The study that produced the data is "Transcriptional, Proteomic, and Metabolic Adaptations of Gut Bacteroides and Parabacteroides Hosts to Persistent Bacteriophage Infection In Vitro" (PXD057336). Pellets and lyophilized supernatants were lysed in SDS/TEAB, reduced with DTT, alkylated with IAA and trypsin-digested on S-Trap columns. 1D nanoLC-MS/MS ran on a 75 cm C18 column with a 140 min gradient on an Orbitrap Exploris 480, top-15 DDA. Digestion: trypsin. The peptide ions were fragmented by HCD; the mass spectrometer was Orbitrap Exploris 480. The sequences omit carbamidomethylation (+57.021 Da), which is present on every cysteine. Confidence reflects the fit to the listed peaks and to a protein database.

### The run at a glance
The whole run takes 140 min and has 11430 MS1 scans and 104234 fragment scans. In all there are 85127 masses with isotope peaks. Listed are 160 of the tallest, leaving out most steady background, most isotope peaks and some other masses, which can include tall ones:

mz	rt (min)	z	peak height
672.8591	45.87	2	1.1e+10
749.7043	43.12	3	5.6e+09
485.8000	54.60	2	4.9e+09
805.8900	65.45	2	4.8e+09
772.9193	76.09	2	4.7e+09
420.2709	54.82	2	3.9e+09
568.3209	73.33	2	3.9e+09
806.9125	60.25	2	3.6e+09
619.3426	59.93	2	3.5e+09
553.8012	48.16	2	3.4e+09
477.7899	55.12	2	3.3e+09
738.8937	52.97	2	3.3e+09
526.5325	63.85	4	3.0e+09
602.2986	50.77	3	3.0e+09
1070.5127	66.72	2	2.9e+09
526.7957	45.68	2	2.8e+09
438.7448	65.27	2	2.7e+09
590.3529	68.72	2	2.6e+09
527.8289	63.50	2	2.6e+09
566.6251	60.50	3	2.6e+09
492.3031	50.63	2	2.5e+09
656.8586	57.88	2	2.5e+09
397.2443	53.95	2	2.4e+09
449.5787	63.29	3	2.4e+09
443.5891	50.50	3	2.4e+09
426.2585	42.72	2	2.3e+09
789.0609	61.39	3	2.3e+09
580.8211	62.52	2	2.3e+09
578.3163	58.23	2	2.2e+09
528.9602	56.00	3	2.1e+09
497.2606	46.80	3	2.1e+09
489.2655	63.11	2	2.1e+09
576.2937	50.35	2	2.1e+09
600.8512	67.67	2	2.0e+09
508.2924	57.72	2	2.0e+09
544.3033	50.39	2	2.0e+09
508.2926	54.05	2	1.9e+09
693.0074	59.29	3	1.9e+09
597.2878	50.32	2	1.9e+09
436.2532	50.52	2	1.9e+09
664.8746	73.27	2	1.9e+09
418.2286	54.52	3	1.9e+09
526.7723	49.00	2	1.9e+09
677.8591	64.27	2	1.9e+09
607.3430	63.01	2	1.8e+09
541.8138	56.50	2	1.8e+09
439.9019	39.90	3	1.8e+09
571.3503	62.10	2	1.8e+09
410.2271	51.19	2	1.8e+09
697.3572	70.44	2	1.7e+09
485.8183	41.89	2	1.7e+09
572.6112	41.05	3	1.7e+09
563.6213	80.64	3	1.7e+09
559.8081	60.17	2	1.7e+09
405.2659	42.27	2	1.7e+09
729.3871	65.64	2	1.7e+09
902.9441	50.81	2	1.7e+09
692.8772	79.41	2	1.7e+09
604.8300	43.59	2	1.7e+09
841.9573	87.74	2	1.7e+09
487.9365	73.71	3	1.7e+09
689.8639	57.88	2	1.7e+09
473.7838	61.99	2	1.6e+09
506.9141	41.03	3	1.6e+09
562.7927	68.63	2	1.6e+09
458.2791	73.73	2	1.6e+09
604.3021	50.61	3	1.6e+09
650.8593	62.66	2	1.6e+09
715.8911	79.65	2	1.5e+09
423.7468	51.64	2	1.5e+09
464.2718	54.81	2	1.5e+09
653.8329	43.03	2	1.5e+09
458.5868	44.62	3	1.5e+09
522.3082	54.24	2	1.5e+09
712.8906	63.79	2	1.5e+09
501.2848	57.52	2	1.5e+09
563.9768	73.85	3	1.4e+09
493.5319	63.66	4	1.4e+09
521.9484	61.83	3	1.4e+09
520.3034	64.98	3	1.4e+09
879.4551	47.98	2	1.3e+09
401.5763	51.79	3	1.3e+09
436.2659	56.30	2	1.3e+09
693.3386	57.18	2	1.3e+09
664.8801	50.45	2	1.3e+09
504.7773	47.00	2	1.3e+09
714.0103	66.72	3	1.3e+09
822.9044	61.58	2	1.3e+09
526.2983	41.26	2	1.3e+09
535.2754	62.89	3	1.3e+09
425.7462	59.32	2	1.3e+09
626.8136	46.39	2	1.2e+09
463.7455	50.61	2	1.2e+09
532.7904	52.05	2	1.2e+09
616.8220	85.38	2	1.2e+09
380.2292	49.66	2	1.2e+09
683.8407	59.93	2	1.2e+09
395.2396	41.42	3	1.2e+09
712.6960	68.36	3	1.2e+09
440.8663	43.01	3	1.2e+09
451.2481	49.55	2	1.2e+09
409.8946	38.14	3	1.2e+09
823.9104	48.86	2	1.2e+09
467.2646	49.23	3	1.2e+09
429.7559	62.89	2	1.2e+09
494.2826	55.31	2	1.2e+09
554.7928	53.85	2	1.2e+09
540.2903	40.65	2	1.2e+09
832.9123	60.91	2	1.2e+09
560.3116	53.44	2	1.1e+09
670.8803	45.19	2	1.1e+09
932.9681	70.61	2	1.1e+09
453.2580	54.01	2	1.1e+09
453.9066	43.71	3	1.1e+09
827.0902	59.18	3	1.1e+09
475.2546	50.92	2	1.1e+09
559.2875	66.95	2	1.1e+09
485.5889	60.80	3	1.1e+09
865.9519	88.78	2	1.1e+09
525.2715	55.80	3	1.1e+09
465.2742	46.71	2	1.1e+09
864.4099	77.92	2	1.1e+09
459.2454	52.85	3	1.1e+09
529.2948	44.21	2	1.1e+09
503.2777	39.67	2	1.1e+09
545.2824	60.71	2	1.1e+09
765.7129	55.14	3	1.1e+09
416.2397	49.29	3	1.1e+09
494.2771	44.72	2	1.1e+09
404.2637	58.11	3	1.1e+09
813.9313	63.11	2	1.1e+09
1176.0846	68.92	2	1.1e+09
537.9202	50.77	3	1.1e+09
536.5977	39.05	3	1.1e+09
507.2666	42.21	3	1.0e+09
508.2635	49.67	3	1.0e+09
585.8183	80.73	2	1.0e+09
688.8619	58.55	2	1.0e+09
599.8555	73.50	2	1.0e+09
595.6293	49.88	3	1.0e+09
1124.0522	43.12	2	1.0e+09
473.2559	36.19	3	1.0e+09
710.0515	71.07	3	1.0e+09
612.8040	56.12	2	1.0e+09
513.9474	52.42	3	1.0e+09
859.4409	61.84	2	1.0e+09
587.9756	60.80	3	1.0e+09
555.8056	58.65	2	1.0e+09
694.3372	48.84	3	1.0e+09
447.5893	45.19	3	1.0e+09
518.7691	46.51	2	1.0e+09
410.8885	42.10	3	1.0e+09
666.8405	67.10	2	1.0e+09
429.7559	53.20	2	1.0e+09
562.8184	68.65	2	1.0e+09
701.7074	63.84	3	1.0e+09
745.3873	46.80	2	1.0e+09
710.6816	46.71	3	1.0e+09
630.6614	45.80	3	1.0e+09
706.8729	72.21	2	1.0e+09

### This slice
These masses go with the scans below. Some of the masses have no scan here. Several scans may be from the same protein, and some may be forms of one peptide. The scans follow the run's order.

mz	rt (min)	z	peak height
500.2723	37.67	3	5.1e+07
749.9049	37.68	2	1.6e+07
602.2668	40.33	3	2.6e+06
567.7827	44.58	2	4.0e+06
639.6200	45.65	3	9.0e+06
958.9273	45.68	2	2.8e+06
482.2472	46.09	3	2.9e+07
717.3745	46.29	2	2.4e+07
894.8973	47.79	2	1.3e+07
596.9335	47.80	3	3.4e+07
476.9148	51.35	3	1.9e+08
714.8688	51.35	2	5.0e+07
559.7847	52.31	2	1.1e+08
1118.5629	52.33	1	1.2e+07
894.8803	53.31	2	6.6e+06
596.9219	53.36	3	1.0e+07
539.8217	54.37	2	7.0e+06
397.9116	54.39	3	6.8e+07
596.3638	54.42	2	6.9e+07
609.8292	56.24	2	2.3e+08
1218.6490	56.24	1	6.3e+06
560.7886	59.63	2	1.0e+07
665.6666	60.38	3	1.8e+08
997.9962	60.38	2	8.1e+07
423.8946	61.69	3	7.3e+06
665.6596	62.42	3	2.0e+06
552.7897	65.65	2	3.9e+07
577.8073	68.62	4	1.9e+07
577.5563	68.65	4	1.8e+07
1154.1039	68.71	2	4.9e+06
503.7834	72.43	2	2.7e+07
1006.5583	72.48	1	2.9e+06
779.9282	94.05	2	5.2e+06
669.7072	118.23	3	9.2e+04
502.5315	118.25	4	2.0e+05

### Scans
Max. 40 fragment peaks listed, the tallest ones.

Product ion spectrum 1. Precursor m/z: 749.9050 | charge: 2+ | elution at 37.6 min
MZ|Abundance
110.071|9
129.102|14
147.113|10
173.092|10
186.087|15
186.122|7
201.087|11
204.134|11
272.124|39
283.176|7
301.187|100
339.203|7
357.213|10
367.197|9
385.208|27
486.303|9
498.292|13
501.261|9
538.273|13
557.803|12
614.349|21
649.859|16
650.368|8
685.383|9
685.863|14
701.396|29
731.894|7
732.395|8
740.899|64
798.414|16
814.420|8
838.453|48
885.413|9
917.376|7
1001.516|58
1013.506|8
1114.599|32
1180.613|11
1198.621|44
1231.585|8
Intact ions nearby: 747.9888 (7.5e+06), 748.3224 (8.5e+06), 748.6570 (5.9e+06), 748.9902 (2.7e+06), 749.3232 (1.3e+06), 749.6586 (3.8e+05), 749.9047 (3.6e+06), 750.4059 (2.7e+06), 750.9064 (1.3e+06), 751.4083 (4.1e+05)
Sequence: EAALLYHSQGKPGK (confidence 0.99)
From: NADP-dependent malic enzyme (EAJ06_14205, A0A415ACE7, Bacteroides intestinalis)
Fragment annotation:
y1 147.113
y2 204.134
y3 301.187
y5 486.303
y7 701.396
y8 838.453
y9 1001.516
y9^2 501.261
y10 1114.599
y10^2 557.803
y11^2 614.349
y12^2 649.859
y13^2 685.383
b2 201.087
b3 272.124
b4 385.208
b5 498.292
b7 798.414
b9 1013.506
b11 1198.621
y1-H2O 129.102
y2-H2O 186.122
y3-H2O 283.176
b4-H2O 367.197
b11-H2O 1180.613
a2 173.092
a4 357.213
precursor-H2O^2 740.899
int. QG 186.087
immonium H 110.071

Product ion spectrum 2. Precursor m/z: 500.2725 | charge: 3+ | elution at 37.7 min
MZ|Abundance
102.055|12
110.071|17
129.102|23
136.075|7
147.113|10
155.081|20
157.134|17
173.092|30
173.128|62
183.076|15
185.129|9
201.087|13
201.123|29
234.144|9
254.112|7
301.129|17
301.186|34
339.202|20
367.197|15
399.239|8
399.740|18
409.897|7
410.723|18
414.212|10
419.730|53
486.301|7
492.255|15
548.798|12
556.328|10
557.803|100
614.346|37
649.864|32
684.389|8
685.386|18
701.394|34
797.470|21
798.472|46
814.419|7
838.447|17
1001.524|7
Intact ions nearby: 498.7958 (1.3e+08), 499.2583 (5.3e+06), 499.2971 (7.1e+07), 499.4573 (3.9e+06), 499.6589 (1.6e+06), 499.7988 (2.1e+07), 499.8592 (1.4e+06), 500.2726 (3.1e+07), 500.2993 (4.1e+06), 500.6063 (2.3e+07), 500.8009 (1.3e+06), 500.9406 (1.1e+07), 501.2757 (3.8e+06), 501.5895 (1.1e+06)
The same neutral mass as scan 1, at another charge and at about the same time. Recurring here: that scan's y5, y7, y8, y9, y10^2, y11^2, y12^2 and y13^2.
Sequence: EAALLYHSQGKPGK (confidence 0.99)
From: NADP-dependent malic enzyme (EAJ06_14205, A0A415ACE7, Bacteroides intestinalis)
Fragment annotation:
y1 147.113
y3 301.186
y5 486.301
y7 701.394
y8 838.447
y8^2 419.730
y9 1001.524
y10^2 557.803
y11^2 614.346
y11^3 409.897
y12^2 649.864
y13^2 685.386
b2 201.087
y1-H2O 129.102
y8-H2O^2 410.723
y9-H2O^2 492.255
y10-H2O^2 548.798
b2-H2O 183.076
b3-H2O 254.112
b4-H2O 367.197
a1 102.055
a2 173.092
int. PG 155.081
int. AL-CO 157.134
int. AL 185.129
int. YH 301.129
int. LYH 414.212
immonium H 110.071
immonium Y 136.075

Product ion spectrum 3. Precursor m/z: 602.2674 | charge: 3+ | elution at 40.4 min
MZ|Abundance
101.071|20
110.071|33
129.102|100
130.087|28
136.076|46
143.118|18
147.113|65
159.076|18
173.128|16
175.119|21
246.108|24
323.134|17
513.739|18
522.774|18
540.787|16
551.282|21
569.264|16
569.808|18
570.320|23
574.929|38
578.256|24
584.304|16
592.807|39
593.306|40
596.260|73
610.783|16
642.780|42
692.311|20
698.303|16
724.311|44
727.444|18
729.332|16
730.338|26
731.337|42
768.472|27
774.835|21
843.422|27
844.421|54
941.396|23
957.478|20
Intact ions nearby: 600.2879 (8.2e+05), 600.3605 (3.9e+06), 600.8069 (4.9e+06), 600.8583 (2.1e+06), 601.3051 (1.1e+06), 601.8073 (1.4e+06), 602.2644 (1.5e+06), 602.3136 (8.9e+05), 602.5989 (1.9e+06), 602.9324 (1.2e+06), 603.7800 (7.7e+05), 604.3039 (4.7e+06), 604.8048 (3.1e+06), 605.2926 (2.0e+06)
Sequence: QGATYEEANDKM(+15.99)FER (confidence 0.90)
From: NADP-dependent malic enzyme (EAJ06_14205, A0A415ACE7, Bacteroides intestinalis)
Fragment annotation:
y1 175.119
y8^2 513.739
y9^2 578.256
y10^2 642.780
y11^2 724.311
y12^2 774.835
y10-CH4SO^2 610.783
y11-CH4SO^2 692.311
a1 101.071
precursor-H2O^3 596.260
immonium Y 136.076

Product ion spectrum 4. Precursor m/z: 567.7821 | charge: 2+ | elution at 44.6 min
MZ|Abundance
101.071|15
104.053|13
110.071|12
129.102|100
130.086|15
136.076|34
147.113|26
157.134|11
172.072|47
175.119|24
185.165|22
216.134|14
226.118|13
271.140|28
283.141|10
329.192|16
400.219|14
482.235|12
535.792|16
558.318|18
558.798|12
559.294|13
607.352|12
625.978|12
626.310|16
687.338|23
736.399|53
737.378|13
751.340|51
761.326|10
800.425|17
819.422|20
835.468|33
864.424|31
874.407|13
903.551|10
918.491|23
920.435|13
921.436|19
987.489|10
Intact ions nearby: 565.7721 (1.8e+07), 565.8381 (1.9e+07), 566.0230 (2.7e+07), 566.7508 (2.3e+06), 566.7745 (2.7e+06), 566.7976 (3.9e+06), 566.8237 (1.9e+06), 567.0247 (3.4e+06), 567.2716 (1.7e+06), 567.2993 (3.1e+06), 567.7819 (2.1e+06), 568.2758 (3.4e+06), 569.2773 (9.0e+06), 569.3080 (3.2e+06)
Sequence: GNVLSQDM(+15.99)VR (confidence 0.90)
From: NADP-dependent malic enzyme (EAJ06_14205, A0A415ACE7, Bacteroides intestinalis)
Fragment annotation:
y1 175.119
y6 751.340
y7 864.424
b2 172.072
b3 271.140
y6-CH4SO 687.338
y7-CH4SO 800.425
immonium Q 101.071
immonium M 104.053

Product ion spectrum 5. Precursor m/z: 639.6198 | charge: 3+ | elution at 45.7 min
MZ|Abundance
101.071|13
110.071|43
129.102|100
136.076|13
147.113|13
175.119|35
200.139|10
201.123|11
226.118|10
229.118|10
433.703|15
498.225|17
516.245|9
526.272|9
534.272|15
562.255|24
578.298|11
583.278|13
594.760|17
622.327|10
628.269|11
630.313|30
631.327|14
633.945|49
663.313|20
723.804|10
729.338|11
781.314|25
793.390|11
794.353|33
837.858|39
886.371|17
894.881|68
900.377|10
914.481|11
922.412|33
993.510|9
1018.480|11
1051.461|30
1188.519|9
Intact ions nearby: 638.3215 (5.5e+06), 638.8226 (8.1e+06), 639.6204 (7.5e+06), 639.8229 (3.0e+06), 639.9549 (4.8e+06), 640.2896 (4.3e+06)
Sequence: KNLDEEHEQMEMIDR (confidence 0.99)
From: ATP synthase subunit b (atpF, A0A139LI99, Bacteroides intestinalis)
Fragment annotation:
y1 175.119
y4 534.272
y5 663.313
y6 794.353
y7 922.412
y8 1051.461
y9 1188.519
y9^2 594.760
y11^2 723.804
y12^2 781.314
y13^2 837.858
y14^2 894.881
b6 729.338
b7^2 433.703
b8^2 498.225
b9^2 562.255
y14-NH3^2 886.371
b2-NH3 226.118
b5-NH3 583.278
precursor-NH3^3 633.945
int. LD-CO 201.123
int. LD 229.118
immonium Q 101.071
immonium H 110.071

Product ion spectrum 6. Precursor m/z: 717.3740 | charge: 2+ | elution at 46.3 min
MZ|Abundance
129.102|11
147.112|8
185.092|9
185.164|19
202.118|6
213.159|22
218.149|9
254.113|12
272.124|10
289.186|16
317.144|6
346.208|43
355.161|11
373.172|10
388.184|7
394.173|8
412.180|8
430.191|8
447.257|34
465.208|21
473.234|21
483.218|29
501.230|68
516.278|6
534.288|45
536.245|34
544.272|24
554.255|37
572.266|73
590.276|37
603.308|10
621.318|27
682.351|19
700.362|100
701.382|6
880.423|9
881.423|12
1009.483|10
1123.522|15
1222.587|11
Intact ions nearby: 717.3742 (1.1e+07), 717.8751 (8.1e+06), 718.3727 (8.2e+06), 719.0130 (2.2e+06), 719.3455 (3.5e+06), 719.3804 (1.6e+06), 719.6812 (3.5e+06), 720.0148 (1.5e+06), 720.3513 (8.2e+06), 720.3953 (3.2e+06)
Sequence: IVVNGAGASAVSCTK (confidence 0.60)
From: NADP-dependent malic enzyme (EAJ06_14205, A0A415ACE7, Bacteroides intestinalis), if the peptide is right
Fragment annotation:
y1 147.112
y9 880.423
b2 213.159
y1-H2O 129.102
a2 185.164

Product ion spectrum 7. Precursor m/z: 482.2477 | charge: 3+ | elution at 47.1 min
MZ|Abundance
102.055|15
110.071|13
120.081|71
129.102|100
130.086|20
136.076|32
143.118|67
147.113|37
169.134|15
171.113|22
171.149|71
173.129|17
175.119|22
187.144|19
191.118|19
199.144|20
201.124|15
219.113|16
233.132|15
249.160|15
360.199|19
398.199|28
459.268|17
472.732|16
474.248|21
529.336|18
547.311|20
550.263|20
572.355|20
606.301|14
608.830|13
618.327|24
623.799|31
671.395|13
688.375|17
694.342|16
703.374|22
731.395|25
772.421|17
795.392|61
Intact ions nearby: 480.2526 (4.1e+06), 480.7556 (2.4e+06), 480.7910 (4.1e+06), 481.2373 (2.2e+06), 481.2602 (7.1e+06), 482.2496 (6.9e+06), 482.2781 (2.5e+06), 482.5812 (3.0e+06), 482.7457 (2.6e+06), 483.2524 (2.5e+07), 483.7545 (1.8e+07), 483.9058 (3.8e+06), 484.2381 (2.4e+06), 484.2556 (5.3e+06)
Sequence: VVFAEGSHPNM(+15.99)LK (confidence 0.90)
From: NADP-dependent malic enzyme (EAJ06_14205, A0A415ACE7, Bacteroides intestinalis)
Fragment annotation:
y1 147.113
y5 618.327
y10^2 550.263
y11^2 623.799
b2 199.144
y1-H2O 129.102
y1-NH3 130.086
a2 171.149
immonium E 102.055
immonium H 110.071
immonium F 120.081

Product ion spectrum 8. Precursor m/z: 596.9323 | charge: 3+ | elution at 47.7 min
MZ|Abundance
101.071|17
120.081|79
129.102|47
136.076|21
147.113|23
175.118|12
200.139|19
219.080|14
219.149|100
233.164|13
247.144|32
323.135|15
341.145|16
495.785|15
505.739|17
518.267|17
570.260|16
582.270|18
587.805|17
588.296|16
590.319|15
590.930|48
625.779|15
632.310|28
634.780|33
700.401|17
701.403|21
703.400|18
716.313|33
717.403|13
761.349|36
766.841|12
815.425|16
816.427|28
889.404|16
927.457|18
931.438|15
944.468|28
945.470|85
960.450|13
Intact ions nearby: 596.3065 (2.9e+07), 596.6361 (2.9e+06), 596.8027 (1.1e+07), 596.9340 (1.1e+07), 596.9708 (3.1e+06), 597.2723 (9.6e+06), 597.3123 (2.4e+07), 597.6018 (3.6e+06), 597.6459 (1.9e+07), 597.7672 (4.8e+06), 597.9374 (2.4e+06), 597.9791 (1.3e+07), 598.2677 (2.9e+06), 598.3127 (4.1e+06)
Against scan 3, the neutral mass is about 16.01 Da lighter. Recurring here: scan 3's y1. Moved by the same mass, divided by the ion's charge: scan 3's y8^2 to 505.739, y9^2 to 570.260, y10^2 to 634.780, y11^2 to 716.313, y12^2 to 766.841.
Sequence: QGATYEEANDKMFER (confidence 0.99)
From: NADP-dependent malic enzyme (EAJ06_14205, A0A415ACE7, Bacteroides intestinalis)
Fragment annotation:
y1 175.118
y4 582.270
y8^2 505.739
y9^2 570.260
y10^2 634.780
y11^2 716.313
y12^2 766.841
y10-H2O^2 625.779
b4-NH3 341.145
a1 101.071
precursor-H2O^3 590.930
immonium F 120.081
immonium Y 136.076
Further peaks fit a co-eluting peptide: NIKYPTIAQENGTQGR, 3+, precursor 597.31. Ions: y5 518.267, y6 632.310, y7 761.349, y8 889.404, y9 960.450

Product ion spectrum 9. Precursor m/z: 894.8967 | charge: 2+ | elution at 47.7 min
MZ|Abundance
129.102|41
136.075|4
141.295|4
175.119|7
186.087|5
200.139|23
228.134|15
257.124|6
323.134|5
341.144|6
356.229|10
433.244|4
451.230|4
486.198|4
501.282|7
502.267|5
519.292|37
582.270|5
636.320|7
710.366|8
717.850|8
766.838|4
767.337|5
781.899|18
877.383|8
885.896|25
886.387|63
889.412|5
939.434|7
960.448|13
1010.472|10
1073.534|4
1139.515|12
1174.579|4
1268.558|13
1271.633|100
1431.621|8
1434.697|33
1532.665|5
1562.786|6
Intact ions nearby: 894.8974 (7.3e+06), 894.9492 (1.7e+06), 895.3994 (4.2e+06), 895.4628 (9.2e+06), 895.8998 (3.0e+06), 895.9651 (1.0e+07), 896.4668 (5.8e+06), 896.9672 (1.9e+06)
The same neutral mass as scan 8, in a different charge state and at about the same time. Recurring here: that scan's y1, y4 and y12^2.
Sequence: QGATYEEANDKMFER (confidence 0.99)
From: NADP-dependent malic enzyme (EAJ06_14205, A0A415ACE7, Bacteroides intestinalis)
Fragment annotation:
y1 175.119
y3 451.230
y4 582.270
y5 710.366
y7 939.434
y8 1010.472
y9 1139.515
y10 1268.558
y11 1431.621
y12 1532.665
y12^2 766.838
b2 186.087
b3 257.124
b4-NH3 341.144
precursor-H2O^2 885.896
precursor-NH3^2 886.387
immonium Y 136.075
y12^2 13C 767.337
Further peaks fit a co-eluting peptide: NIKYPTIAQENGTQGR, 2+, precursor 895.46. Ions: b2 228.134, b3 356.229, b4 519.292, y8 889.412, y9 960.448, y10 1073.534, y11 1174.579, y12 1271.633, y13 1434.697, y14 1562.786

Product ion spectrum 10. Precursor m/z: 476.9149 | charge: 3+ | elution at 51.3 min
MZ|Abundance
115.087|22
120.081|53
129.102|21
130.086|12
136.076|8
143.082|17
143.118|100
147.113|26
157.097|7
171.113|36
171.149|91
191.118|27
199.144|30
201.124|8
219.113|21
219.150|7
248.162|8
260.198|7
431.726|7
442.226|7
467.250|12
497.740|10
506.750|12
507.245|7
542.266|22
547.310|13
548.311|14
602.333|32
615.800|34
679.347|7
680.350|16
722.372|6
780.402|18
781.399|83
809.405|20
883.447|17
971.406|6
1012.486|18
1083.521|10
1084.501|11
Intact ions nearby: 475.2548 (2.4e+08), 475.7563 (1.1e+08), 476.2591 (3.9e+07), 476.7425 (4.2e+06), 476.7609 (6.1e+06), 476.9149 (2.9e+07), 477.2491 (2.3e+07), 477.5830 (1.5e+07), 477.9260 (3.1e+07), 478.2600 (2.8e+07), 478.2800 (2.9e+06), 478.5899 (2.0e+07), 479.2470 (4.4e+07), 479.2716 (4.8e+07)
Relative to scan 7, the neutral mass is about 16.00 Da lighter. Recurring here: that scan's b2 and y1. Moved by the same mass, divided by the ion's charge: scan 7's y5 to 602.333, y10^2 to 542.266, y11^2 to 615.800.
Sequence: VVFAEGSHPNMLK (confidence 0.99)
From: NADP-dependent malic enzyme (EAJ06_14205, A0A415ACE7, Bacteroides intestinalis)
Fragment annotation:
y1 147.113
y2 260.198
y5 602.333
y8 883.447
y8^2 442.226
y9 1012.486
y9^2 506.750
y10 1083.521
y10^2 542.266
y11^2 615.800
b2 199.144
y1-H2O 129.102
y1-NH3 130.086
y6-NH3 722.372
y9-H2O^2 497.740
a2 171.149
int. FA-CO 191.118
int. FA 219.113
immonium F 120.081

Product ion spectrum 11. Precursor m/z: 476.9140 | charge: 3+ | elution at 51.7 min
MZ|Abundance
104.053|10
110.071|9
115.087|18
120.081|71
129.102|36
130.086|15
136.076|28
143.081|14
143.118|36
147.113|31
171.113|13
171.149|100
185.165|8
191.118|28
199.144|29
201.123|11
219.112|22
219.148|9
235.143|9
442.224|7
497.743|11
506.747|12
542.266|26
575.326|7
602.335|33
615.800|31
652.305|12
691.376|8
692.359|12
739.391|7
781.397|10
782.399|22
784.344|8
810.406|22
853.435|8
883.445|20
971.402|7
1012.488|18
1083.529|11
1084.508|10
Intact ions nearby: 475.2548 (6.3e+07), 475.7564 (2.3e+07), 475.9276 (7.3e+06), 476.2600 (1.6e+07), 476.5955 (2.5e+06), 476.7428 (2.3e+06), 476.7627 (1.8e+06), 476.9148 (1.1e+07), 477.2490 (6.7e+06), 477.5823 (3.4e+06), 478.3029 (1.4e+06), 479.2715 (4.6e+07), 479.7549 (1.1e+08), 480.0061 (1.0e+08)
Same precursor as scan 10 and at about the same time. The peaks in common include that scan's y5, y8, y8^2, y9, y9^2, y10, y10^2 and y11^2.
Sequence: VVFAEGSHPNMLK (confidence 0.99)
From: NADP-dependent malic enzyme (EAJ06_14205, A0A415ACE7, Bacteroides intestinalis)
Fragment annotation:
y1 147.113
y5 602.335
y6 739.391
y8 883.445
y8^2 442.224
y9 1012.488
y9^2 506.747
y10 1083.529
y10^2 542.266
y11^2 615.800
b2 199.144
y1-H2O 129.102
y1-NH3 130.086
y9-H2O^2 497.743
a2 171.149
int. FA-CO 191.118
int. FA 219.112
immonium M 104.053
immonium H 110.071
immonium F 120.081

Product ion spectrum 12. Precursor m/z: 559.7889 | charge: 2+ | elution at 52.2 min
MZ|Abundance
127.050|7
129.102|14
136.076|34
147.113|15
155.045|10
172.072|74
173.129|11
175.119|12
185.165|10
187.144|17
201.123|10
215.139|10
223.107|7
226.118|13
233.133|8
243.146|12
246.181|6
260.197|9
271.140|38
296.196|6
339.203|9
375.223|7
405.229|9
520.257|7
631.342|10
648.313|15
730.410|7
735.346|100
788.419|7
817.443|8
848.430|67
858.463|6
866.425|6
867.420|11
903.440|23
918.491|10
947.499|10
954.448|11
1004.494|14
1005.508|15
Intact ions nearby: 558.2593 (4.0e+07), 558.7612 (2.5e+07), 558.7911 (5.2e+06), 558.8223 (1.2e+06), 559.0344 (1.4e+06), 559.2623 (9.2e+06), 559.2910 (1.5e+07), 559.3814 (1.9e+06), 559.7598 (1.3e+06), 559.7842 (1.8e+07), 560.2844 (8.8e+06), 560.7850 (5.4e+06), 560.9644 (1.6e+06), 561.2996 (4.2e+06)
Relative to scan 4, this peptide measures about 15.99 Da lighter. Recurring here: scan 4's b2, b3 and y1. Moved by the same mass: that scan's y6 to 735.346, y7 to 848.430.
Sequence: GNVLSQDMVR (confidence 0.90)
From: NADP-dependent malic enzyme (EAJ06_14205, A0A415ACE7, Bacteroides intestinalis)
Fragment annotation:
y1 175.119
y3 405.229
y4 520.257
y5 648.313
y6 735.346
y7 848.430
y8 947.499
b2 172.072
b3 271.140
b2-NH3 155.045
a3 243.146
int. LS-CO 173.129
int. LS 201.123
Further peaks fit a co-eluting peptide: LTDDNAIDIK, 2+, precursor 559.29. Ions: y1 147.113, b2 215.139, y2 260.197, y3 375.223, y7 788.419, y8 903.440, y9 1004.494

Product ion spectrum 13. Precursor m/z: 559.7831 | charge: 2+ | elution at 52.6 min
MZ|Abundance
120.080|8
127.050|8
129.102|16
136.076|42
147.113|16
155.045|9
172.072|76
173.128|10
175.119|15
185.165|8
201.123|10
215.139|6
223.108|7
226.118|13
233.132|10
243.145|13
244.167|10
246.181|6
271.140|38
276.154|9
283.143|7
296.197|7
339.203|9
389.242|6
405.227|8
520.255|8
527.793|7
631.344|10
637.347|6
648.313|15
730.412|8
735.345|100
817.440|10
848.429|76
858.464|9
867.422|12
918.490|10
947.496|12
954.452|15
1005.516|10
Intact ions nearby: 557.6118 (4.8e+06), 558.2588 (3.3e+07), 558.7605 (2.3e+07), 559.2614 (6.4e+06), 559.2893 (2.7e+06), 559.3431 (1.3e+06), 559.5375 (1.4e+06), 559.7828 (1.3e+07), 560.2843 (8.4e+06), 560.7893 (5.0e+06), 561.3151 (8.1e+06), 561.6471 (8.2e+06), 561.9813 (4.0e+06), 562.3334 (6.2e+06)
Same precursor as scan 12 and at about the same time. Recurring here: that scan's b3, y1, y3, y4, y5, y6, y7 and y8.
Sequence: GNVLSQDMVR (confidence 0.99)
From: NADP-dependent malic enzyme (EAJ06_14205, A0A415ACE7, Bacteroides intestinalis)
Fragment annotation:
y1 175.119
y3 405.227
y4 520.255
y5 648.313
y6 735.345
y7 848.429
y8 947.496
b2 172.072
b3 271.140
b2-NH3 155.045
a3 243.145
int. LS-CO 173.128
int. LS 201.123

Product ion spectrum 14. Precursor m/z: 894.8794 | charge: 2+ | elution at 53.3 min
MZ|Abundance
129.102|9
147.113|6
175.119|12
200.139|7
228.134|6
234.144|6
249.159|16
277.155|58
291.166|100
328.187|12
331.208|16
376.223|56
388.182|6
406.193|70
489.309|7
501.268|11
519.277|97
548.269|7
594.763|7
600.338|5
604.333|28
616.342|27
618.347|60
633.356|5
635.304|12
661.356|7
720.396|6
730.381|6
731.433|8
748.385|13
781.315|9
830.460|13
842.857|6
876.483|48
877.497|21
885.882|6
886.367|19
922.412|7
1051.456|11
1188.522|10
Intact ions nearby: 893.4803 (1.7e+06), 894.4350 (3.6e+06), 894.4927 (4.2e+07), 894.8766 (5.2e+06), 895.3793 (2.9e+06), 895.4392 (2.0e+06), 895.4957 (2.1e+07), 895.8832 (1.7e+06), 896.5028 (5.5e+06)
Compared with scan 5, the neutral mass is about 128.09 Da lighter. Shared peaks include that scan's y1, y7, y8, y9, y9^2 and y12^2.
Sequence: NLDEEHEQMEMIDR (confidence 0.90)
From: ATP synthase subunit b (atpF, A0A139LI99, Bacteroides intestinalis)
Fragment annotation:
y1 175.119
y7 922.412
y8 1051.456
y9 1188.522
y9^2 594.763
y12^2 781.315
b2 228.134
a2 200.139
precursor-H2O^2 885.882
precursor-NH3^2 886.367

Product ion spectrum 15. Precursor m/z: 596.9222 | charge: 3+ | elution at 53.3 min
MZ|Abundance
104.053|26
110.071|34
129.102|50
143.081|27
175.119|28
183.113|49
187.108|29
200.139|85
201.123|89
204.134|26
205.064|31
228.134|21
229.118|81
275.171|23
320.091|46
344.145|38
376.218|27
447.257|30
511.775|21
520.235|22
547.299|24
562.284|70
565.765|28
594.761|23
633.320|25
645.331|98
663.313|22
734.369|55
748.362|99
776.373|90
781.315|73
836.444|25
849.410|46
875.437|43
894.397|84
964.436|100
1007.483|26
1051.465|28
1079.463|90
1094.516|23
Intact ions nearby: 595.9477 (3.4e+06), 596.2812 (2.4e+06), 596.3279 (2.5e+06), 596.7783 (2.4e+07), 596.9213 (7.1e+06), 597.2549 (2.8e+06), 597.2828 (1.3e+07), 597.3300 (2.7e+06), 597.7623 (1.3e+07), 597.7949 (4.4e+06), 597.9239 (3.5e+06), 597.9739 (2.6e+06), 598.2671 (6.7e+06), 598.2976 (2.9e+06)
The same neutral mass as scan 14, at another charge and at about the same time. Recurring here: that scan's b2, y1, y9^2 and y12^2.
Sequence: NLDEEHEQMEMIDR (confidence 0.90)
From: ATP synthase subunit b (atpF, A0A139LI99, Bacteroides intestinalis)
Fragment annotation:
y1 175.119
y5 663.313
y9^2 594.761
y12^2 781.315
b2 228.134
a2 200.139
immonium M 104.053
immonium H 110.071
Further peaks fit a co-eluting peptide: LDDTWDATAGK, 2+, precursor 596.78. Ions: y2 204.134, b2 229.118, y3 275.171, b3 344.145, y4 376.218, y5 447.257, y6 562.284, y7 748.362, y8 849.410, y9 964.436, y10 1079.463

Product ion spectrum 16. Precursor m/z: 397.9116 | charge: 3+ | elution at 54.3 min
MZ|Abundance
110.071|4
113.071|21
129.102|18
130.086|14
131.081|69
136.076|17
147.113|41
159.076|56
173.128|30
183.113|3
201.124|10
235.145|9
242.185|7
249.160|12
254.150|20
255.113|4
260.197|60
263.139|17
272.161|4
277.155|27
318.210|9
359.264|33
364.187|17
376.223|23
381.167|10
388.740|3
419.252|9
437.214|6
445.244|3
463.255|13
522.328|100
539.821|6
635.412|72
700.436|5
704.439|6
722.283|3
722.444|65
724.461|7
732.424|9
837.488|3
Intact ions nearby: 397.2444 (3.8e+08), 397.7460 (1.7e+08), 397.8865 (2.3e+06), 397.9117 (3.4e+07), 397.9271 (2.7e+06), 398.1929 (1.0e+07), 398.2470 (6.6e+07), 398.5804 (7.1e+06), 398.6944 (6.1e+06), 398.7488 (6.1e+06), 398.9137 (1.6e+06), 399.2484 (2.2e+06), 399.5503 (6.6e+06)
Sequence: IAAVHAIANLAK (confidence 0.90)
From: NADP-dependent malic enzyme (EAJ06_14205, A0A415ACE7, Bacteroides intestinalis)
Fragment annotation:
y1 147.113
y7 700.436
y8 837.488
y8^2 419.252
y11^2 539.821
y1-H2O 129.102
y1-NH3 130.086
y2-NH3 201.124
immonium H 110.071
Further peaks fit a co-eluting peptide: ASIYVLK, 2+, precursor 397.24. Ions: b2 159.076, y2 260.197, b3 272.161, y3 359.264, y4 522.328, y5 635.412, y6 722.444

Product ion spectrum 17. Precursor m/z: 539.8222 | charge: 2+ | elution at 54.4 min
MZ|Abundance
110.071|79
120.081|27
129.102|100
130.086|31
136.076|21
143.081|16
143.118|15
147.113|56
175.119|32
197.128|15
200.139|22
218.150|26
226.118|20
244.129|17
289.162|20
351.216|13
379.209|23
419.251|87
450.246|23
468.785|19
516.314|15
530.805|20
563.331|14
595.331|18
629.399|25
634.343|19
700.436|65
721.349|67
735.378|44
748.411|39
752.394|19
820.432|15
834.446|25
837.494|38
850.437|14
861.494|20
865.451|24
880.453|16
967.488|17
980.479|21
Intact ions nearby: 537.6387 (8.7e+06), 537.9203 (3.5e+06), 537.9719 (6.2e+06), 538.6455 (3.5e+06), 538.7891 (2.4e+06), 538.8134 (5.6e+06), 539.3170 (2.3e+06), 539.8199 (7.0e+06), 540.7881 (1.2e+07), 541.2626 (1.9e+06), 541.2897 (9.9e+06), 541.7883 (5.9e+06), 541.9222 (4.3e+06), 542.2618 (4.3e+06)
Compared with scan 16, this peptide measures about 113.08 Da lighter. The two peak together, so the shorter may have broken off the longer in the ion source. Shared peaks include scan 16's y1, y7, y8 and y8^2.
Sequence: AAVHAIANLAK (confidence 0.99)
From: NADP-dependent malic enzyme (EAJ06_14205, A0A415ACE7, Bacteroides intestinalis)
Fragment annotation:
y1 147.113
y2 218.150
y5 516.314
y6 629.399
y7 700.436
y8 837.494
y8^2 419.251
y9^2 468.785
b2 143.081
b4 379.209
b5 450.246
b6 563.331
b8 748.411
b9 861.494
y1-H2O 129.102
y1-NH3 130.086
y2-H2O 200.139
a4 351.216
immonium H 110.071

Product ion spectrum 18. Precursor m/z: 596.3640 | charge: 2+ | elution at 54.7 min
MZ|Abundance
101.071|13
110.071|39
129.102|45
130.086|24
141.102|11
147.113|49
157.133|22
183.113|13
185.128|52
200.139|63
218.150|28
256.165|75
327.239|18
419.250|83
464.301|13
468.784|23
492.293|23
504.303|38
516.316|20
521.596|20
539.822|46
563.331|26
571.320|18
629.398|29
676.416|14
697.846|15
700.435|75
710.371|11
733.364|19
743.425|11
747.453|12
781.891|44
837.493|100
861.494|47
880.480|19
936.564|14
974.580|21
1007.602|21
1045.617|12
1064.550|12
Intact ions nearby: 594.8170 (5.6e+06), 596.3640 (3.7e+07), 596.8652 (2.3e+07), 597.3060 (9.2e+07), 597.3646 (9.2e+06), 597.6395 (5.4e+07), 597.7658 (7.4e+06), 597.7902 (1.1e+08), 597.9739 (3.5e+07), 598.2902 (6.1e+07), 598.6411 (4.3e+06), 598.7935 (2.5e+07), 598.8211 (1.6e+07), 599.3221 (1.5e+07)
The same neutral mass as scan 16, at another charge and at about the same time. Recurring here: scan 16's y1, y7, y8, y8^2 and y11^2.
Sequence: IAAVHAIANLAK (confidence 0.99)
From: NADP-dependent malic enzyme (EAJ06_14205, A0A415ACE7, Bacteroides intestinalis)
Fragment annotation:
y1 147.113
y2 218.150
y5 516.316
y6 629.398
y7 700.435
y8 837.493
y8^2 419.250
y9 936.564
y9^2 468.784
y10 1007.602
y10^2 504.303
y11^2 539.822
b2 185.128
b3 256.165
b5 492.293
b6 563.331
b7 676.416
b8 747.453
b9 861.494
b10 974.580
b11 1045.617
y1-H2O 129.102
y1-NH3 130.086
y2-H2O 200.139
a2 157.133
a5 464.301
immonium H 110.071

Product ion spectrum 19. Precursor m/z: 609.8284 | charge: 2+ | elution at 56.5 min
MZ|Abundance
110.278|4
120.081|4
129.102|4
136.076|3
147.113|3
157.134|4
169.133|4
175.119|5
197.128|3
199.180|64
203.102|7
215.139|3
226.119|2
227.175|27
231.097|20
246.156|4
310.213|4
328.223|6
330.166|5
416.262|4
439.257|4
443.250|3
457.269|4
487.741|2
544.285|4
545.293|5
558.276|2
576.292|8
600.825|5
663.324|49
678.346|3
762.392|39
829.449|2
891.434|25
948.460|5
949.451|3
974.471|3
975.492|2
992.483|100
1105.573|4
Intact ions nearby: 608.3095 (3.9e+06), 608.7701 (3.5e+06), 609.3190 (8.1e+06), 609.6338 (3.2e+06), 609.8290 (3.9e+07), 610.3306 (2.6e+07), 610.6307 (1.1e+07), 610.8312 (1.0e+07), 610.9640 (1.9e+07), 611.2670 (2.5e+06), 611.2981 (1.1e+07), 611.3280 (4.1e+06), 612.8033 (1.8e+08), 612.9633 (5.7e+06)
Sequence: LITEVSCAVAR (confidence 0.99)
From: NADP-dependent malic enzyme (EAJ06_14205, A0A415ACE7, Bacteroides intestinalis)
Fragment annotation:
y1 175.119
y2 246.156
y4 416.262
y5 576.292
y6 663.324
y7 762.392
y8 891.434
y9 992.483
y10 1105.573
b2 227.175
b3 328.223
b4 457.269
y9-H2O 974.471
y9-H2O^2 487.741
y10-H2O^2 544.285
b3-H2O 310.213
b4-H2O 439.257
a2 199.180
precursor-H2O^2 600.825
int. IT-H2O 197.128
int. TE-CO 203.102
int. IT 215.139
int. TE 231.097
int. TEV 330.166
int. ITEV 443.250

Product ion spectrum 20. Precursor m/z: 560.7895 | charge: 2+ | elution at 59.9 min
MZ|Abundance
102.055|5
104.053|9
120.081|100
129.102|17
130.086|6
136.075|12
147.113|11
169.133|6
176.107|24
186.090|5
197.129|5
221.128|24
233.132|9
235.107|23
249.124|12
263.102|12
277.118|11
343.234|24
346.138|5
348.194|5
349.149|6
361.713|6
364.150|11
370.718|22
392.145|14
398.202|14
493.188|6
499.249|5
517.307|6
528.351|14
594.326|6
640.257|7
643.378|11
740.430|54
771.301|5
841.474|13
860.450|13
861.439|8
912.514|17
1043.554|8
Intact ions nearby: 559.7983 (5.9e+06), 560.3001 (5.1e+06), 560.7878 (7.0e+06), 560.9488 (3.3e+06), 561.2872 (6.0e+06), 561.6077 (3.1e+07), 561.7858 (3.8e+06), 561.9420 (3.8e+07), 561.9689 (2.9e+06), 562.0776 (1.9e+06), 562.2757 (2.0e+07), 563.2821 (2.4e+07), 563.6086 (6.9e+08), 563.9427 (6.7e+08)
Sequence: M(+15.99)LDEVLAASR (confidence 0.60)
From: ATP synthase subunit b (atpF, A0A139LI99, Bacteroides intestinalis), if the peptide is right
Fragment annotation:
y5 517.307
y8 860.450
b2-CH4SO 197.129
a2 233.132
immonium E 102.055
immonium M 104.053
Further peaks fit a co-eluting peptide: FTDFEMATPDGKPVK, 3+, precursor 561.61. Ions: y1 147.113, b2 249.124, y3 343.234, b3 364.150, y5 528.351, b5 640.257, y6 643.378, y7 740.430, b6 771.301, y8 841.474, y9 912.514, y10 1043.554

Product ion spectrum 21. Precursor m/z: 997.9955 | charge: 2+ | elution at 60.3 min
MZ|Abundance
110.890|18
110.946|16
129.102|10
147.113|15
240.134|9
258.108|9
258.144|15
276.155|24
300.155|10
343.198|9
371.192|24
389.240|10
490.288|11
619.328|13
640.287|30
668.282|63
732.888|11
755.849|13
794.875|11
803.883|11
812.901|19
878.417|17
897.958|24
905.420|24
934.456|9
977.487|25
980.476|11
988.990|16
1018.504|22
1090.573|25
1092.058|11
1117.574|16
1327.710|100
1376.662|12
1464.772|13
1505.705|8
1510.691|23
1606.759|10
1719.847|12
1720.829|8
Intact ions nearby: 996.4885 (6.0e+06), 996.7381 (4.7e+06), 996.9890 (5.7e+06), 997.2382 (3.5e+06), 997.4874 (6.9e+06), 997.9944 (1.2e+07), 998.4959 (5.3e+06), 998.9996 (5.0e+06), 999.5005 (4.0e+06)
Sequence: AEGICHPIVLGNDETIEK (confidence 0.99)
From: NADP-dependent malic enzyme (EAJ06_14205, A0A415ACE7, Bacteroides intestinalis)
Fragment annotation:
y1 147.113
y2 276.155
y3 389.240
y4 490.288
y5 619.328
y8 905.420
y9 1018.504
y10 1117.574
y12 1327.710
y13 1464.772
y13^2 732.888
y14^2 812.901
y16^2 897.958
b3 258.108
b4 371.192
b6 668.282
b8 878.417
b9 977.487
b10 1090.573
b13 1376.662
b14 1505.705
b15 1606.759
b15^2 803.883
b16 1719.847
y1-H2O 129.102
y2-H2O 258.144
b15-H2O^2 794.875
a4 343.198
a6 640.287
precursor-H2O^2 988.990
int. EGI 300.155

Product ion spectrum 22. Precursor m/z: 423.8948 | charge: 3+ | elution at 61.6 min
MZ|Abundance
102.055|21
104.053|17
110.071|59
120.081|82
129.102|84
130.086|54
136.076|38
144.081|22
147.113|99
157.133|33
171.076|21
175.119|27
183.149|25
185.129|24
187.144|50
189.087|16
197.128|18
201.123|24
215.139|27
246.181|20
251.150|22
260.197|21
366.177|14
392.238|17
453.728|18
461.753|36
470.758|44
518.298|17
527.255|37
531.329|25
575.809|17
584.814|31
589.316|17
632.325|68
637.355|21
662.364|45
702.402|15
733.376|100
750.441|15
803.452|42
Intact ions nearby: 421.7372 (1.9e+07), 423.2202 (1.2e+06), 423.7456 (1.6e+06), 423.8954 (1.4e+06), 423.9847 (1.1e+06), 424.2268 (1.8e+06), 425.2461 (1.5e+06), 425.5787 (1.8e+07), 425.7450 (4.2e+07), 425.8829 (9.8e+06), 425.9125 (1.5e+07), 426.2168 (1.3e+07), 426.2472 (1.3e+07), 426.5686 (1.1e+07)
Sequence: TDIHTLEEAIK (confidence 0.99)
From: NADP-dependent malic enzyme (EAJ06_14205, A0A415ACE7, Bacteroides intestinalis)
Fragment annotation:
y1 147.113
y2 260.197
y5 589.316
y6 702.402
y7 803.452
y8^2 470.758
y10^2 584.814
y1-H2O 129.102
y1-NH3 130.086
y8-H2O^2 461.753
y9-H2O^2 518.298
y10-H2O^2 575.809
a2 189.087
int. DIH 366.177
immonium E 102.055
immonium H 110.071

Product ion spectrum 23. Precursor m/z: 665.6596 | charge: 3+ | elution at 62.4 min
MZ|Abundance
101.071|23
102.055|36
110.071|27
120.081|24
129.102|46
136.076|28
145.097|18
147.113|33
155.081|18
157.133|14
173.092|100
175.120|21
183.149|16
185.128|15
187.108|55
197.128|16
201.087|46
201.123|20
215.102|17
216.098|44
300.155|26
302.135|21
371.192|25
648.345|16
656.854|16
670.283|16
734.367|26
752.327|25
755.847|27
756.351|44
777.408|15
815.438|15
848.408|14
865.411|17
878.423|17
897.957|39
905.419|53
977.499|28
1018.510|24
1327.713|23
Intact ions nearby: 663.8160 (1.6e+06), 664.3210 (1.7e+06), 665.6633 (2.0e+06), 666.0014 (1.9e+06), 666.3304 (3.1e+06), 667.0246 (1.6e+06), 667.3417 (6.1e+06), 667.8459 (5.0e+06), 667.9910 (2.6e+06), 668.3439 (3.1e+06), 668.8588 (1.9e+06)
Same neutral mass as scan 21, in a different charge state, but 2 min later. The peaks in common include scan 21's b4, b8, b9, y1, y8, y9, y12 and y16^2.
Sequence: AEGICHPIVLGNDETIEK (confidence 0.90)
From: NADP-dependent malic enzyme (EAJ06_14205, A0A415ACE7, Bacteroides intestinalis)
Fragment annotation:
y1 147.113
y6 734.367
y7 848.408
y8 905.419
y9 1018.510
y12 1327.713
y16^2 897.957
b2 201.087
b4 371.192
b8 878.423
b9 977.499
y1-H2O 129.102
a2 173.092
int. EGI 300.155
immonium E 102.055
immonium H 110.071

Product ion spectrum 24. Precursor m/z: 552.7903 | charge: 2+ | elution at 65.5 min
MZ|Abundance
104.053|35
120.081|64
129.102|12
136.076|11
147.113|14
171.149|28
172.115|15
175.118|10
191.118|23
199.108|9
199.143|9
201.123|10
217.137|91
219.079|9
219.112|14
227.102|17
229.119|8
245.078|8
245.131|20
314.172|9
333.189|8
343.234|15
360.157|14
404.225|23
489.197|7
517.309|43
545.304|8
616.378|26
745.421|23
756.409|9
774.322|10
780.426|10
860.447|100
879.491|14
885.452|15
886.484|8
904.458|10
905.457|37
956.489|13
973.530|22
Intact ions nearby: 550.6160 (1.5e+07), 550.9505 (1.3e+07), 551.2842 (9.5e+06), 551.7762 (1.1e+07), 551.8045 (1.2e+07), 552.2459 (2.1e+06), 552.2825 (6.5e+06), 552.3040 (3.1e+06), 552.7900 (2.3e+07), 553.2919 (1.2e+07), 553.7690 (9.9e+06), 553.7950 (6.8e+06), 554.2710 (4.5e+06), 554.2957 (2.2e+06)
Sequence: MLDEVLAASR (confidence 0.99)
From: ATP synthase subunit b (atpF, A0A139LI99, Bacteroides intestinalis)
Fragment annotation:
y1 175.118
y3 333.189
y4 404.225
y5 517.309
y6 616.378
y7 745.421
y8 860.447
y9 973.530
b2 245.131
b3 360.157
b4 489.197
a2 217.137
int. LD-CO 201.123
int. LD 229.119
int. DE 245.078
immonium M 104.053

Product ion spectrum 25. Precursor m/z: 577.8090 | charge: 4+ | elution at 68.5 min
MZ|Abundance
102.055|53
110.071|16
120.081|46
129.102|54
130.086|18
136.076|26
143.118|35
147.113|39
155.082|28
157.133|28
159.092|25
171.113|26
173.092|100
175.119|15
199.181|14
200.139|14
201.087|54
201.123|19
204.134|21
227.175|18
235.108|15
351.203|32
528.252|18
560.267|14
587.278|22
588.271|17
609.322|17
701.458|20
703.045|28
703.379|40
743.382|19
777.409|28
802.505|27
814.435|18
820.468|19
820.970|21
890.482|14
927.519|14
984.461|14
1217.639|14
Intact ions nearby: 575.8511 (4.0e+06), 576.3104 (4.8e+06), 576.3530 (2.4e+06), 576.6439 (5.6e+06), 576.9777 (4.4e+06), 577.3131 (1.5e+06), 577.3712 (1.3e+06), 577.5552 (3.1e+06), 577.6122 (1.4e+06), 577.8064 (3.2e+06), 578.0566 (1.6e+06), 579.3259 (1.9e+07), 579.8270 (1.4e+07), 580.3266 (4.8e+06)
Sequence: AEGICHPIVLGNDETIEKLAK via the M+1 peak (confidence 0.90)
From: NADP-dependent malic enzyme (EAJ06_14205, A0A415ACE7, Bacteroides intestinalis)
Fragment annotation:
y1 147.113
y6 701.458
y7 802.505
y11 1217.639
y11^2 609.322
y15^2 820.468
y19^3 703.045
b2 201.087
y1-H2O 129.102
y1-NH3 130.086
y2-H2O 200.139
y2-NH3 201.123
a2 173.092
immonium E 102.055
immonium H 110.071
y19^3 13C 703.379
y15^2 13C 820.970

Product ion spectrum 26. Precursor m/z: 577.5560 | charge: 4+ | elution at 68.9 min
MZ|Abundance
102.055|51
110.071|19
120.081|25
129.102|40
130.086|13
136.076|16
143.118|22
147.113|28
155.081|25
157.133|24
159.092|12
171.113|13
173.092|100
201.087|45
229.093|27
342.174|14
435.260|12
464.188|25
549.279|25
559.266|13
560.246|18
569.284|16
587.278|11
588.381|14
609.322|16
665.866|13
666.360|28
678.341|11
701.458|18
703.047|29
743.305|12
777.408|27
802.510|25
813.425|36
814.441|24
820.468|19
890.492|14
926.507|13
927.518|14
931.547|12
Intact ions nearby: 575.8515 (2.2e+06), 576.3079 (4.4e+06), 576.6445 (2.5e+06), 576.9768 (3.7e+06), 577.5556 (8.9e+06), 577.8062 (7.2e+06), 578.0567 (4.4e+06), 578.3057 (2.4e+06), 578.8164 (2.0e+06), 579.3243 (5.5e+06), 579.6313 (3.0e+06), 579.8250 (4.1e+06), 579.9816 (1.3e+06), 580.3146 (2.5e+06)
Relative to scan 21, this peptide measures about 312.22 Da heavier. Recurring here: scan 21's y1. Moved by the same mass: that scan's y3 to 701.458 (y6 here), y4 to 802.510 (y7 here), y5 to 931.547 (y8 here).
Sequence: AEGICHPIVLGNDETIEKLAK (confidence 0.90)
From: NADP-dependent malic enzyme (EAJ06_14205, A0A415ACE7, Bacteroides intestinalis)
Fragment annotation:
y1 147.113
y6 701.458
y7 802.510
y8 931.547
y11^2 609.322
y12^2 665.866
y15^2 820.468
y19^3 703.047
b2 201.087
y1-H2O 129.102
y1-NH3 130.086
a2 173.092
immonium E 102.055
immonium H 110.071

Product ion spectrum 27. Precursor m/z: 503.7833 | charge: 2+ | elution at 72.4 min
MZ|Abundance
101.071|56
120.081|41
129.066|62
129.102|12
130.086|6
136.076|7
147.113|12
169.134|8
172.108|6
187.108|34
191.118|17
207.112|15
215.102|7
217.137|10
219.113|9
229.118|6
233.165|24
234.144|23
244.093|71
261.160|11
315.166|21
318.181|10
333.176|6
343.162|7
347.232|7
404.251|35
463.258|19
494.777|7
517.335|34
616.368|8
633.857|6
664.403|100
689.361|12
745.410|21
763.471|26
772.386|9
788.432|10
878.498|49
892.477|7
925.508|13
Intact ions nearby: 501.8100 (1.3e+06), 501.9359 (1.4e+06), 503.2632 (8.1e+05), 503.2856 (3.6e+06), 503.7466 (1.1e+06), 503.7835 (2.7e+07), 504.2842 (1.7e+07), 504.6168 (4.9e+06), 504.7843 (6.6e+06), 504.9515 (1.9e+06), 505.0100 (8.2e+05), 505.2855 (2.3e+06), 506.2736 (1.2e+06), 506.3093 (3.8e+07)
Sequence: GADVFLGLSK (confidence 0.99)
From: NADP-dependent malic enzyme (EAJ06_14205, A0A415ACE7, Bacteroides intestinalis)
Fragment annotation:
y1 147.113
y2 234.144
y3 347.232
y4 404.251
y5 517.335
y6 664.403
y7 763.471
y8 878.498
b2 129.066
b3 244.093
b4 343.162
y1-H2O 129.102
y1-NH3 130.086
a2 101.071
a4 315.166
precursor-H2O^2 494.777
int. DV-CO 187.108
int. DV 215.102
int. FLG 318.181
immonium F 120.081
Further peaks fit a co-eluting peptide: LFEALVADK, 2+, precursor 503.28. Ions: b2 261.160, y3 333.176, y6 616.368, y7 745.410, y8 892.477

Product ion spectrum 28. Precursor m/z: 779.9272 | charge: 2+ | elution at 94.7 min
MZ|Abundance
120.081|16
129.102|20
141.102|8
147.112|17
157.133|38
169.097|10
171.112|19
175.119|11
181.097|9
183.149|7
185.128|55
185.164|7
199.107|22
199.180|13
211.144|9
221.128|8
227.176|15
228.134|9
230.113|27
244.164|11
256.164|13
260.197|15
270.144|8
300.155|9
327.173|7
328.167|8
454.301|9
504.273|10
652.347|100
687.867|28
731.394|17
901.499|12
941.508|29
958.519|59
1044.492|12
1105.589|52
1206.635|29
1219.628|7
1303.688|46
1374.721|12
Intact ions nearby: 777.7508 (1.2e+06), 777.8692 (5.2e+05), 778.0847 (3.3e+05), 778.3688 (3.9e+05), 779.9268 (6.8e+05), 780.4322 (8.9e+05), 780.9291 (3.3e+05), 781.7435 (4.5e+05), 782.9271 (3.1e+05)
Sequence: AIAPTFGGINLEDIK (confidence 0.99)
From: NADP-dependent malic enzyme (EAJ06_14205, A0A415ACE7, Bacteroides intestinalis)
Fragment annotation:
y1 147.112
y2 260.197
y6 731.394
y8 901.499
y9 958.519
y10 1105.589
y11 1206.635
y12 1303.688
y12^2 652.347
y13 1374.721
y13^2 687.867
b2 185.128
b3 256.164
y1-H2O 129.102
a2 157.133
int. AP-CO 141.102
int. AP 169.097
int. GI 171.112
int. PT-H2O 181.097
int. PT 199.107
int. IN 228.134
int. APT 270.144
immonium F 120.081

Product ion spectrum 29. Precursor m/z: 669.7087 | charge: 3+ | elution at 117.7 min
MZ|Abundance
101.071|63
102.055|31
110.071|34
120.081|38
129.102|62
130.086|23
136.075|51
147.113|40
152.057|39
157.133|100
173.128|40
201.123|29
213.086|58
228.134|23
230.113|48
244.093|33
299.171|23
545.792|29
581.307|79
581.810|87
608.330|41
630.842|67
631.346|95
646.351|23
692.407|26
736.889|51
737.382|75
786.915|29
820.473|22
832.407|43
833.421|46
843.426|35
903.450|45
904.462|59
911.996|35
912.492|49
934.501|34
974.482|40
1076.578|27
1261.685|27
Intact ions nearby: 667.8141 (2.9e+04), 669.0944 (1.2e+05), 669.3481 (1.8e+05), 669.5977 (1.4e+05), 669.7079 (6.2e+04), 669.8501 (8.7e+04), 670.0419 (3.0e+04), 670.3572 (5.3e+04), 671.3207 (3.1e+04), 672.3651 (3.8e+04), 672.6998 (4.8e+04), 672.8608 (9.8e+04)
Sequence: AINEEMKIAAVHAIANLAK (confidence 0.60)
From: NADP-dependent malic enzyme (EAJ06_14205, A0A415ACE7, Bacteroides intestinalis), if the peptide is right
Fragment annotation:
y1 147.113
y17^2 911.996
y17^3 608.330
b3 299.171
y1-H2O 129.102
y1-NH3 130.086
y2-NH3 201.123
y8-NH3 820.473
a2 157.133
immonium E 102.055
immonium H 110.071
y17^2 13C 912.492

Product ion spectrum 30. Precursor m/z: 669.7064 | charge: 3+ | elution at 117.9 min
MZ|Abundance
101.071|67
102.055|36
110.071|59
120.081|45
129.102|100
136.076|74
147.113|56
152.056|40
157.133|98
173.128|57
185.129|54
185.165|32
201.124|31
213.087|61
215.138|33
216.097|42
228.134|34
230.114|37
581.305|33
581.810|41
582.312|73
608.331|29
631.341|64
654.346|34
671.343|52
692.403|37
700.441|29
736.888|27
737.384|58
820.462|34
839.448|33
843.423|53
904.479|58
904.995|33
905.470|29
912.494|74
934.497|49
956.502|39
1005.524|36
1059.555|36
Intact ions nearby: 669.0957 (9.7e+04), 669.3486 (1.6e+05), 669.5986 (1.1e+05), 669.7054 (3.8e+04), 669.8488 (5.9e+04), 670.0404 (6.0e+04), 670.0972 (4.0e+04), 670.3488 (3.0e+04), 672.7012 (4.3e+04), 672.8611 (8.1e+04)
Sequence: AINEEMKIAAVHAIANLAK (confidence 0.60)
From: NADP-dependent malic enzyme (EAJ06_14205, A0A415ACE7, Bacteroides intestinalis), if the peptide is right
Fragment annotation:
y1 147.113
y7 700.441
y17^3 608.331
b2 185.129
b12^2 654.346
y1-H2O 129.102
y2-NH3 201.124
y8-NH3 820.462
b14-H2O^2 737.384
a2 157.133
immonium E 102.055
immonium H 110.071

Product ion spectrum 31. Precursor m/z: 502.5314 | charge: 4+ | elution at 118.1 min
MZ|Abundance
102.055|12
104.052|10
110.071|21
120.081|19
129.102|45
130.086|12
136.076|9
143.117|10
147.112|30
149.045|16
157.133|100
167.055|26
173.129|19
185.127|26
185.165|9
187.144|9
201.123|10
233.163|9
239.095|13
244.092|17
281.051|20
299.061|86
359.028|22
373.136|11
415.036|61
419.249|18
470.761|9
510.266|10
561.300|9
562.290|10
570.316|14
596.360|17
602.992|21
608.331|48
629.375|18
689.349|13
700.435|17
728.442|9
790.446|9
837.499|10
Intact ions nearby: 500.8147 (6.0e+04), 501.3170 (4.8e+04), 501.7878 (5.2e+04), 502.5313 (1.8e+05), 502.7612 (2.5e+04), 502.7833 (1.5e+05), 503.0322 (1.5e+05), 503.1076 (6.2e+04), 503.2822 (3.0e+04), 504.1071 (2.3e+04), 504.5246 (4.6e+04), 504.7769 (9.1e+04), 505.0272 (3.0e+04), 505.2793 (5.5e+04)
Against scan 18, the neutral mass is about 815.38 Da heavier. Shared peaks include scan 18's y1, y7, y8 and y8^2.
Sequence: AINEEMKIAAVHAIANLAK (confidence 0.90)
From: NADP-dependent malic enzyme (EAJ06_14205, A0A415ACE7, Bacteroides intestinalis)
Fragment annotation:
y1 147.112
y7 700.435
y8 837.499
y8^2 419.249
y12^2 596.360
y15^2 790.446
y16^3 570.316
y17^3 608.331
b2 185.127
y1-H2O 129.102
y1-NH3 130.086
y2-NH3 201.123
a2 157.133
int. NE 244.092
int. NEE 373.136
immonium E 102.055
immonium M 104.052
immonium H 110.071

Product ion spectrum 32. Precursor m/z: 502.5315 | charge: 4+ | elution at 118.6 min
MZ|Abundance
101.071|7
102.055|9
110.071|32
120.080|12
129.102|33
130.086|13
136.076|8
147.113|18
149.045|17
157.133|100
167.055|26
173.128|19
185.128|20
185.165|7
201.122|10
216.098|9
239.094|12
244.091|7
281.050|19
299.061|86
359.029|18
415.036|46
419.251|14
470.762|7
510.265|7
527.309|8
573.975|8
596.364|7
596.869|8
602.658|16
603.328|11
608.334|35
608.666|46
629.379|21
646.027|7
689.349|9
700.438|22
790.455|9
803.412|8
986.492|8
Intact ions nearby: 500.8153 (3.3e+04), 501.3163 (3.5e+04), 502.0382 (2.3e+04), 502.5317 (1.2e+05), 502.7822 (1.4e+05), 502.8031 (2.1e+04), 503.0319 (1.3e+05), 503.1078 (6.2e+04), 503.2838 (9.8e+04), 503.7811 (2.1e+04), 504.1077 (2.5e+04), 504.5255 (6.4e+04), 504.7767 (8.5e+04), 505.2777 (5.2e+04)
Same precursor as scan 31 and at about the same time. The peaks in common include that scan's b2, y1, y7, y8^2, y12^2, y15^2 and y17^3.
Sequence: AINEEMKIAAVHAIANLAK (confidence 0.90)
From: NADP-dependent malic enzyme (EAJ06_14205, A0A415ACE7, Bacteroides intestinalis)
Fragment annotation:
y1 147.113
y7 700.438
y8^2 419.251
y12^2 596.364
y15^2 790.455
y15^3 527.309
y17^3 608.334
y18^3 646.027
b2 185.128
y1-H2O 129.102
y1-NH3 130.086
y2-NH3 201.122
a2 157.133
immonium E 102.055
immonium H 110.071
y12^2 13C 596.869
y17^3 13C 608.666

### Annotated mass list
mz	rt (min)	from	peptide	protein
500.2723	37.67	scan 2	EAALLYHSQGKPGK	NADP-dependent malic enzyme (A0A415ACE7)
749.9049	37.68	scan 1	EAALLYHSQGKPGK	NADP-dependent malic enzyme (A0A415ACE7)
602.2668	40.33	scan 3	QGATYEEANDKM(+15.99)FER	NADP-dependent malic enzyme (A0A415ACE7)
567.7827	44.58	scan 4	GNVLSQDM(+15.99)VR	NADP-dependent malic enzyme (A0A415ACE7)
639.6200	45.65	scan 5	KNLDEEHEQMEMIDR	atpF
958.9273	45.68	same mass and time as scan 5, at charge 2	KNLDEEHEQMEMIDR	atpF
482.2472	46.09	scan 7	VVFAEGSHPNM(+15.99)LK	NADP-dependent malic enzyme (A0A415ACE7)
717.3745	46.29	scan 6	IVVNGAGASAVSCTK (uncertain)	NADP-dependent malic enzyme (A0A415ACE7), if the peptide is right
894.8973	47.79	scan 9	QGATYEEANDKMFER	NADP-dependent malic enzyme (A0A415ACE7)
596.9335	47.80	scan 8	QGATYEEANDKMFER	NADP-dependent malic enzyme (A0A415ACE7)
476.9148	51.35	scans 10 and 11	VVFAEGSHPNMLK	NADP-dependent malic enzyme (A0A415ACE7)
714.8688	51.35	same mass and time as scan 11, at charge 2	VVFAEGSHPNMLK	NADP-dependent malic enzyme (A0A415ACE7)
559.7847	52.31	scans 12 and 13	GNVLSQDMVR	NADP-dependent malic enzyme (A0A415ACE7)
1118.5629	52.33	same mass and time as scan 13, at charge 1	GNVLSQDMVR	NADP-dependent malic enzyme (A0A415ACE7)
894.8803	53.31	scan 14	NLDEEHEQMEMIDR	atpF
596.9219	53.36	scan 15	NLDEEHEQMEMIDR	atpF
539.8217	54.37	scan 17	AAVHAIANLAK	NADP-dependent malic enzyme (A0A415ACE7)
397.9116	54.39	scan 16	IAAVHAIANLAK	NADP-dependent malic enzyme (A0A415ACE7)
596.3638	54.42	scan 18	IAAVHAIANLAK	NADP-dependent malic enzyme (A0A415ACE7)
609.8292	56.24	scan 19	LITEVSCAVAR	NADP-dependent malic enzyme (A0A415ACE7)
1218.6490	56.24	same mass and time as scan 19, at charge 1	LITEVSCAVAR	NADP-dependent malic enzyme (A0A415ACE7)
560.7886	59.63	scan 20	M(+15.99)LDEVLAASR (uncertain)	atpF, if the peptide is right
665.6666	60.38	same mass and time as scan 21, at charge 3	AEGICHPIVLGNDETIEK	NADP-dependent malic enzyme (A0A415ACE7)
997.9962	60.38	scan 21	AEGICHPIVLGNDETIEK	NADP-dependent malic enzyme (A0A415ACE7)
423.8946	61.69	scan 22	TDIHTLEEAIK	NADP-dependent malic enzyme (A0A415ACE7)
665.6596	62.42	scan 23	AEGICHPIVLGNDETIEK	NADP-dependent malic enzyme (A0A415ACE7)
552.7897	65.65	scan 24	MLDEVLAASR	atpF
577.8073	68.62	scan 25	AEGICHPIVLGNDETIEKLAK via the M+1 peak	NADP-dependent malic enzyme (A0A415ACE7)
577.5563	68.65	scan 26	AEGICHPIVLGNDETIEKLAK	NADP-dependent malic enzyme (A0A415ACE7)
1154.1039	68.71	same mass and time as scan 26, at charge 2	AEGICHPIVLGNDETIEKLAK	NADP-dependent malic enzyme (A0A415ACE7)
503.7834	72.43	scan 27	GADVFLGLSK	NADP-dependent malic enzyme (A0A415ACE7)
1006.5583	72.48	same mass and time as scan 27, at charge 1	GADVFLGLSK	NADP-dependent malic enzyme (A0A415ACE7)
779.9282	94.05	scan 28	AIAPTFGGINLEDIK	NADP-dependent malic enzyme (A0A415ACE7)
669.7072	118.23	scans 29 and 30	AINEEMKIAAVHAIANLAK (uncertain)	NADP-dependent malic enzyme (A0A415ACE7), if the peptide is right
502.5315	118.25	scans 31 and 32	AINEEMKIAAVHAIANLAK	NADP-dependent malic enzyme (A0A415ACE7)

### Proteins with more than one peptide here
- Scans 1, 2, 3, 4, 7, 8, 9, 10, 11, 12, 13, 16, 17, 18, 19, 21, 22, 23, 25, 26, 27, 28, 31 and 32: 13 peptides of NADP-dependent malic enzyme (EAJ06_14205, A0A415ACE7, Bacteroides intestinalis). These scans cover residues 7-20, 125-139, 244-274, 337-355, 387-397, 444-456, 463-483 and 520-534 of its 762 residues. Scans 6, 29 and 30 may belong here too.
- Scans 5, 14, 15 and 24: 3 peptides of ATP synthase subunit b (atpF, A0A139LI99, Bacteroides intestinalis). These scans cover residues 142-166 of its 168 residues. Scan 20 may belong here too.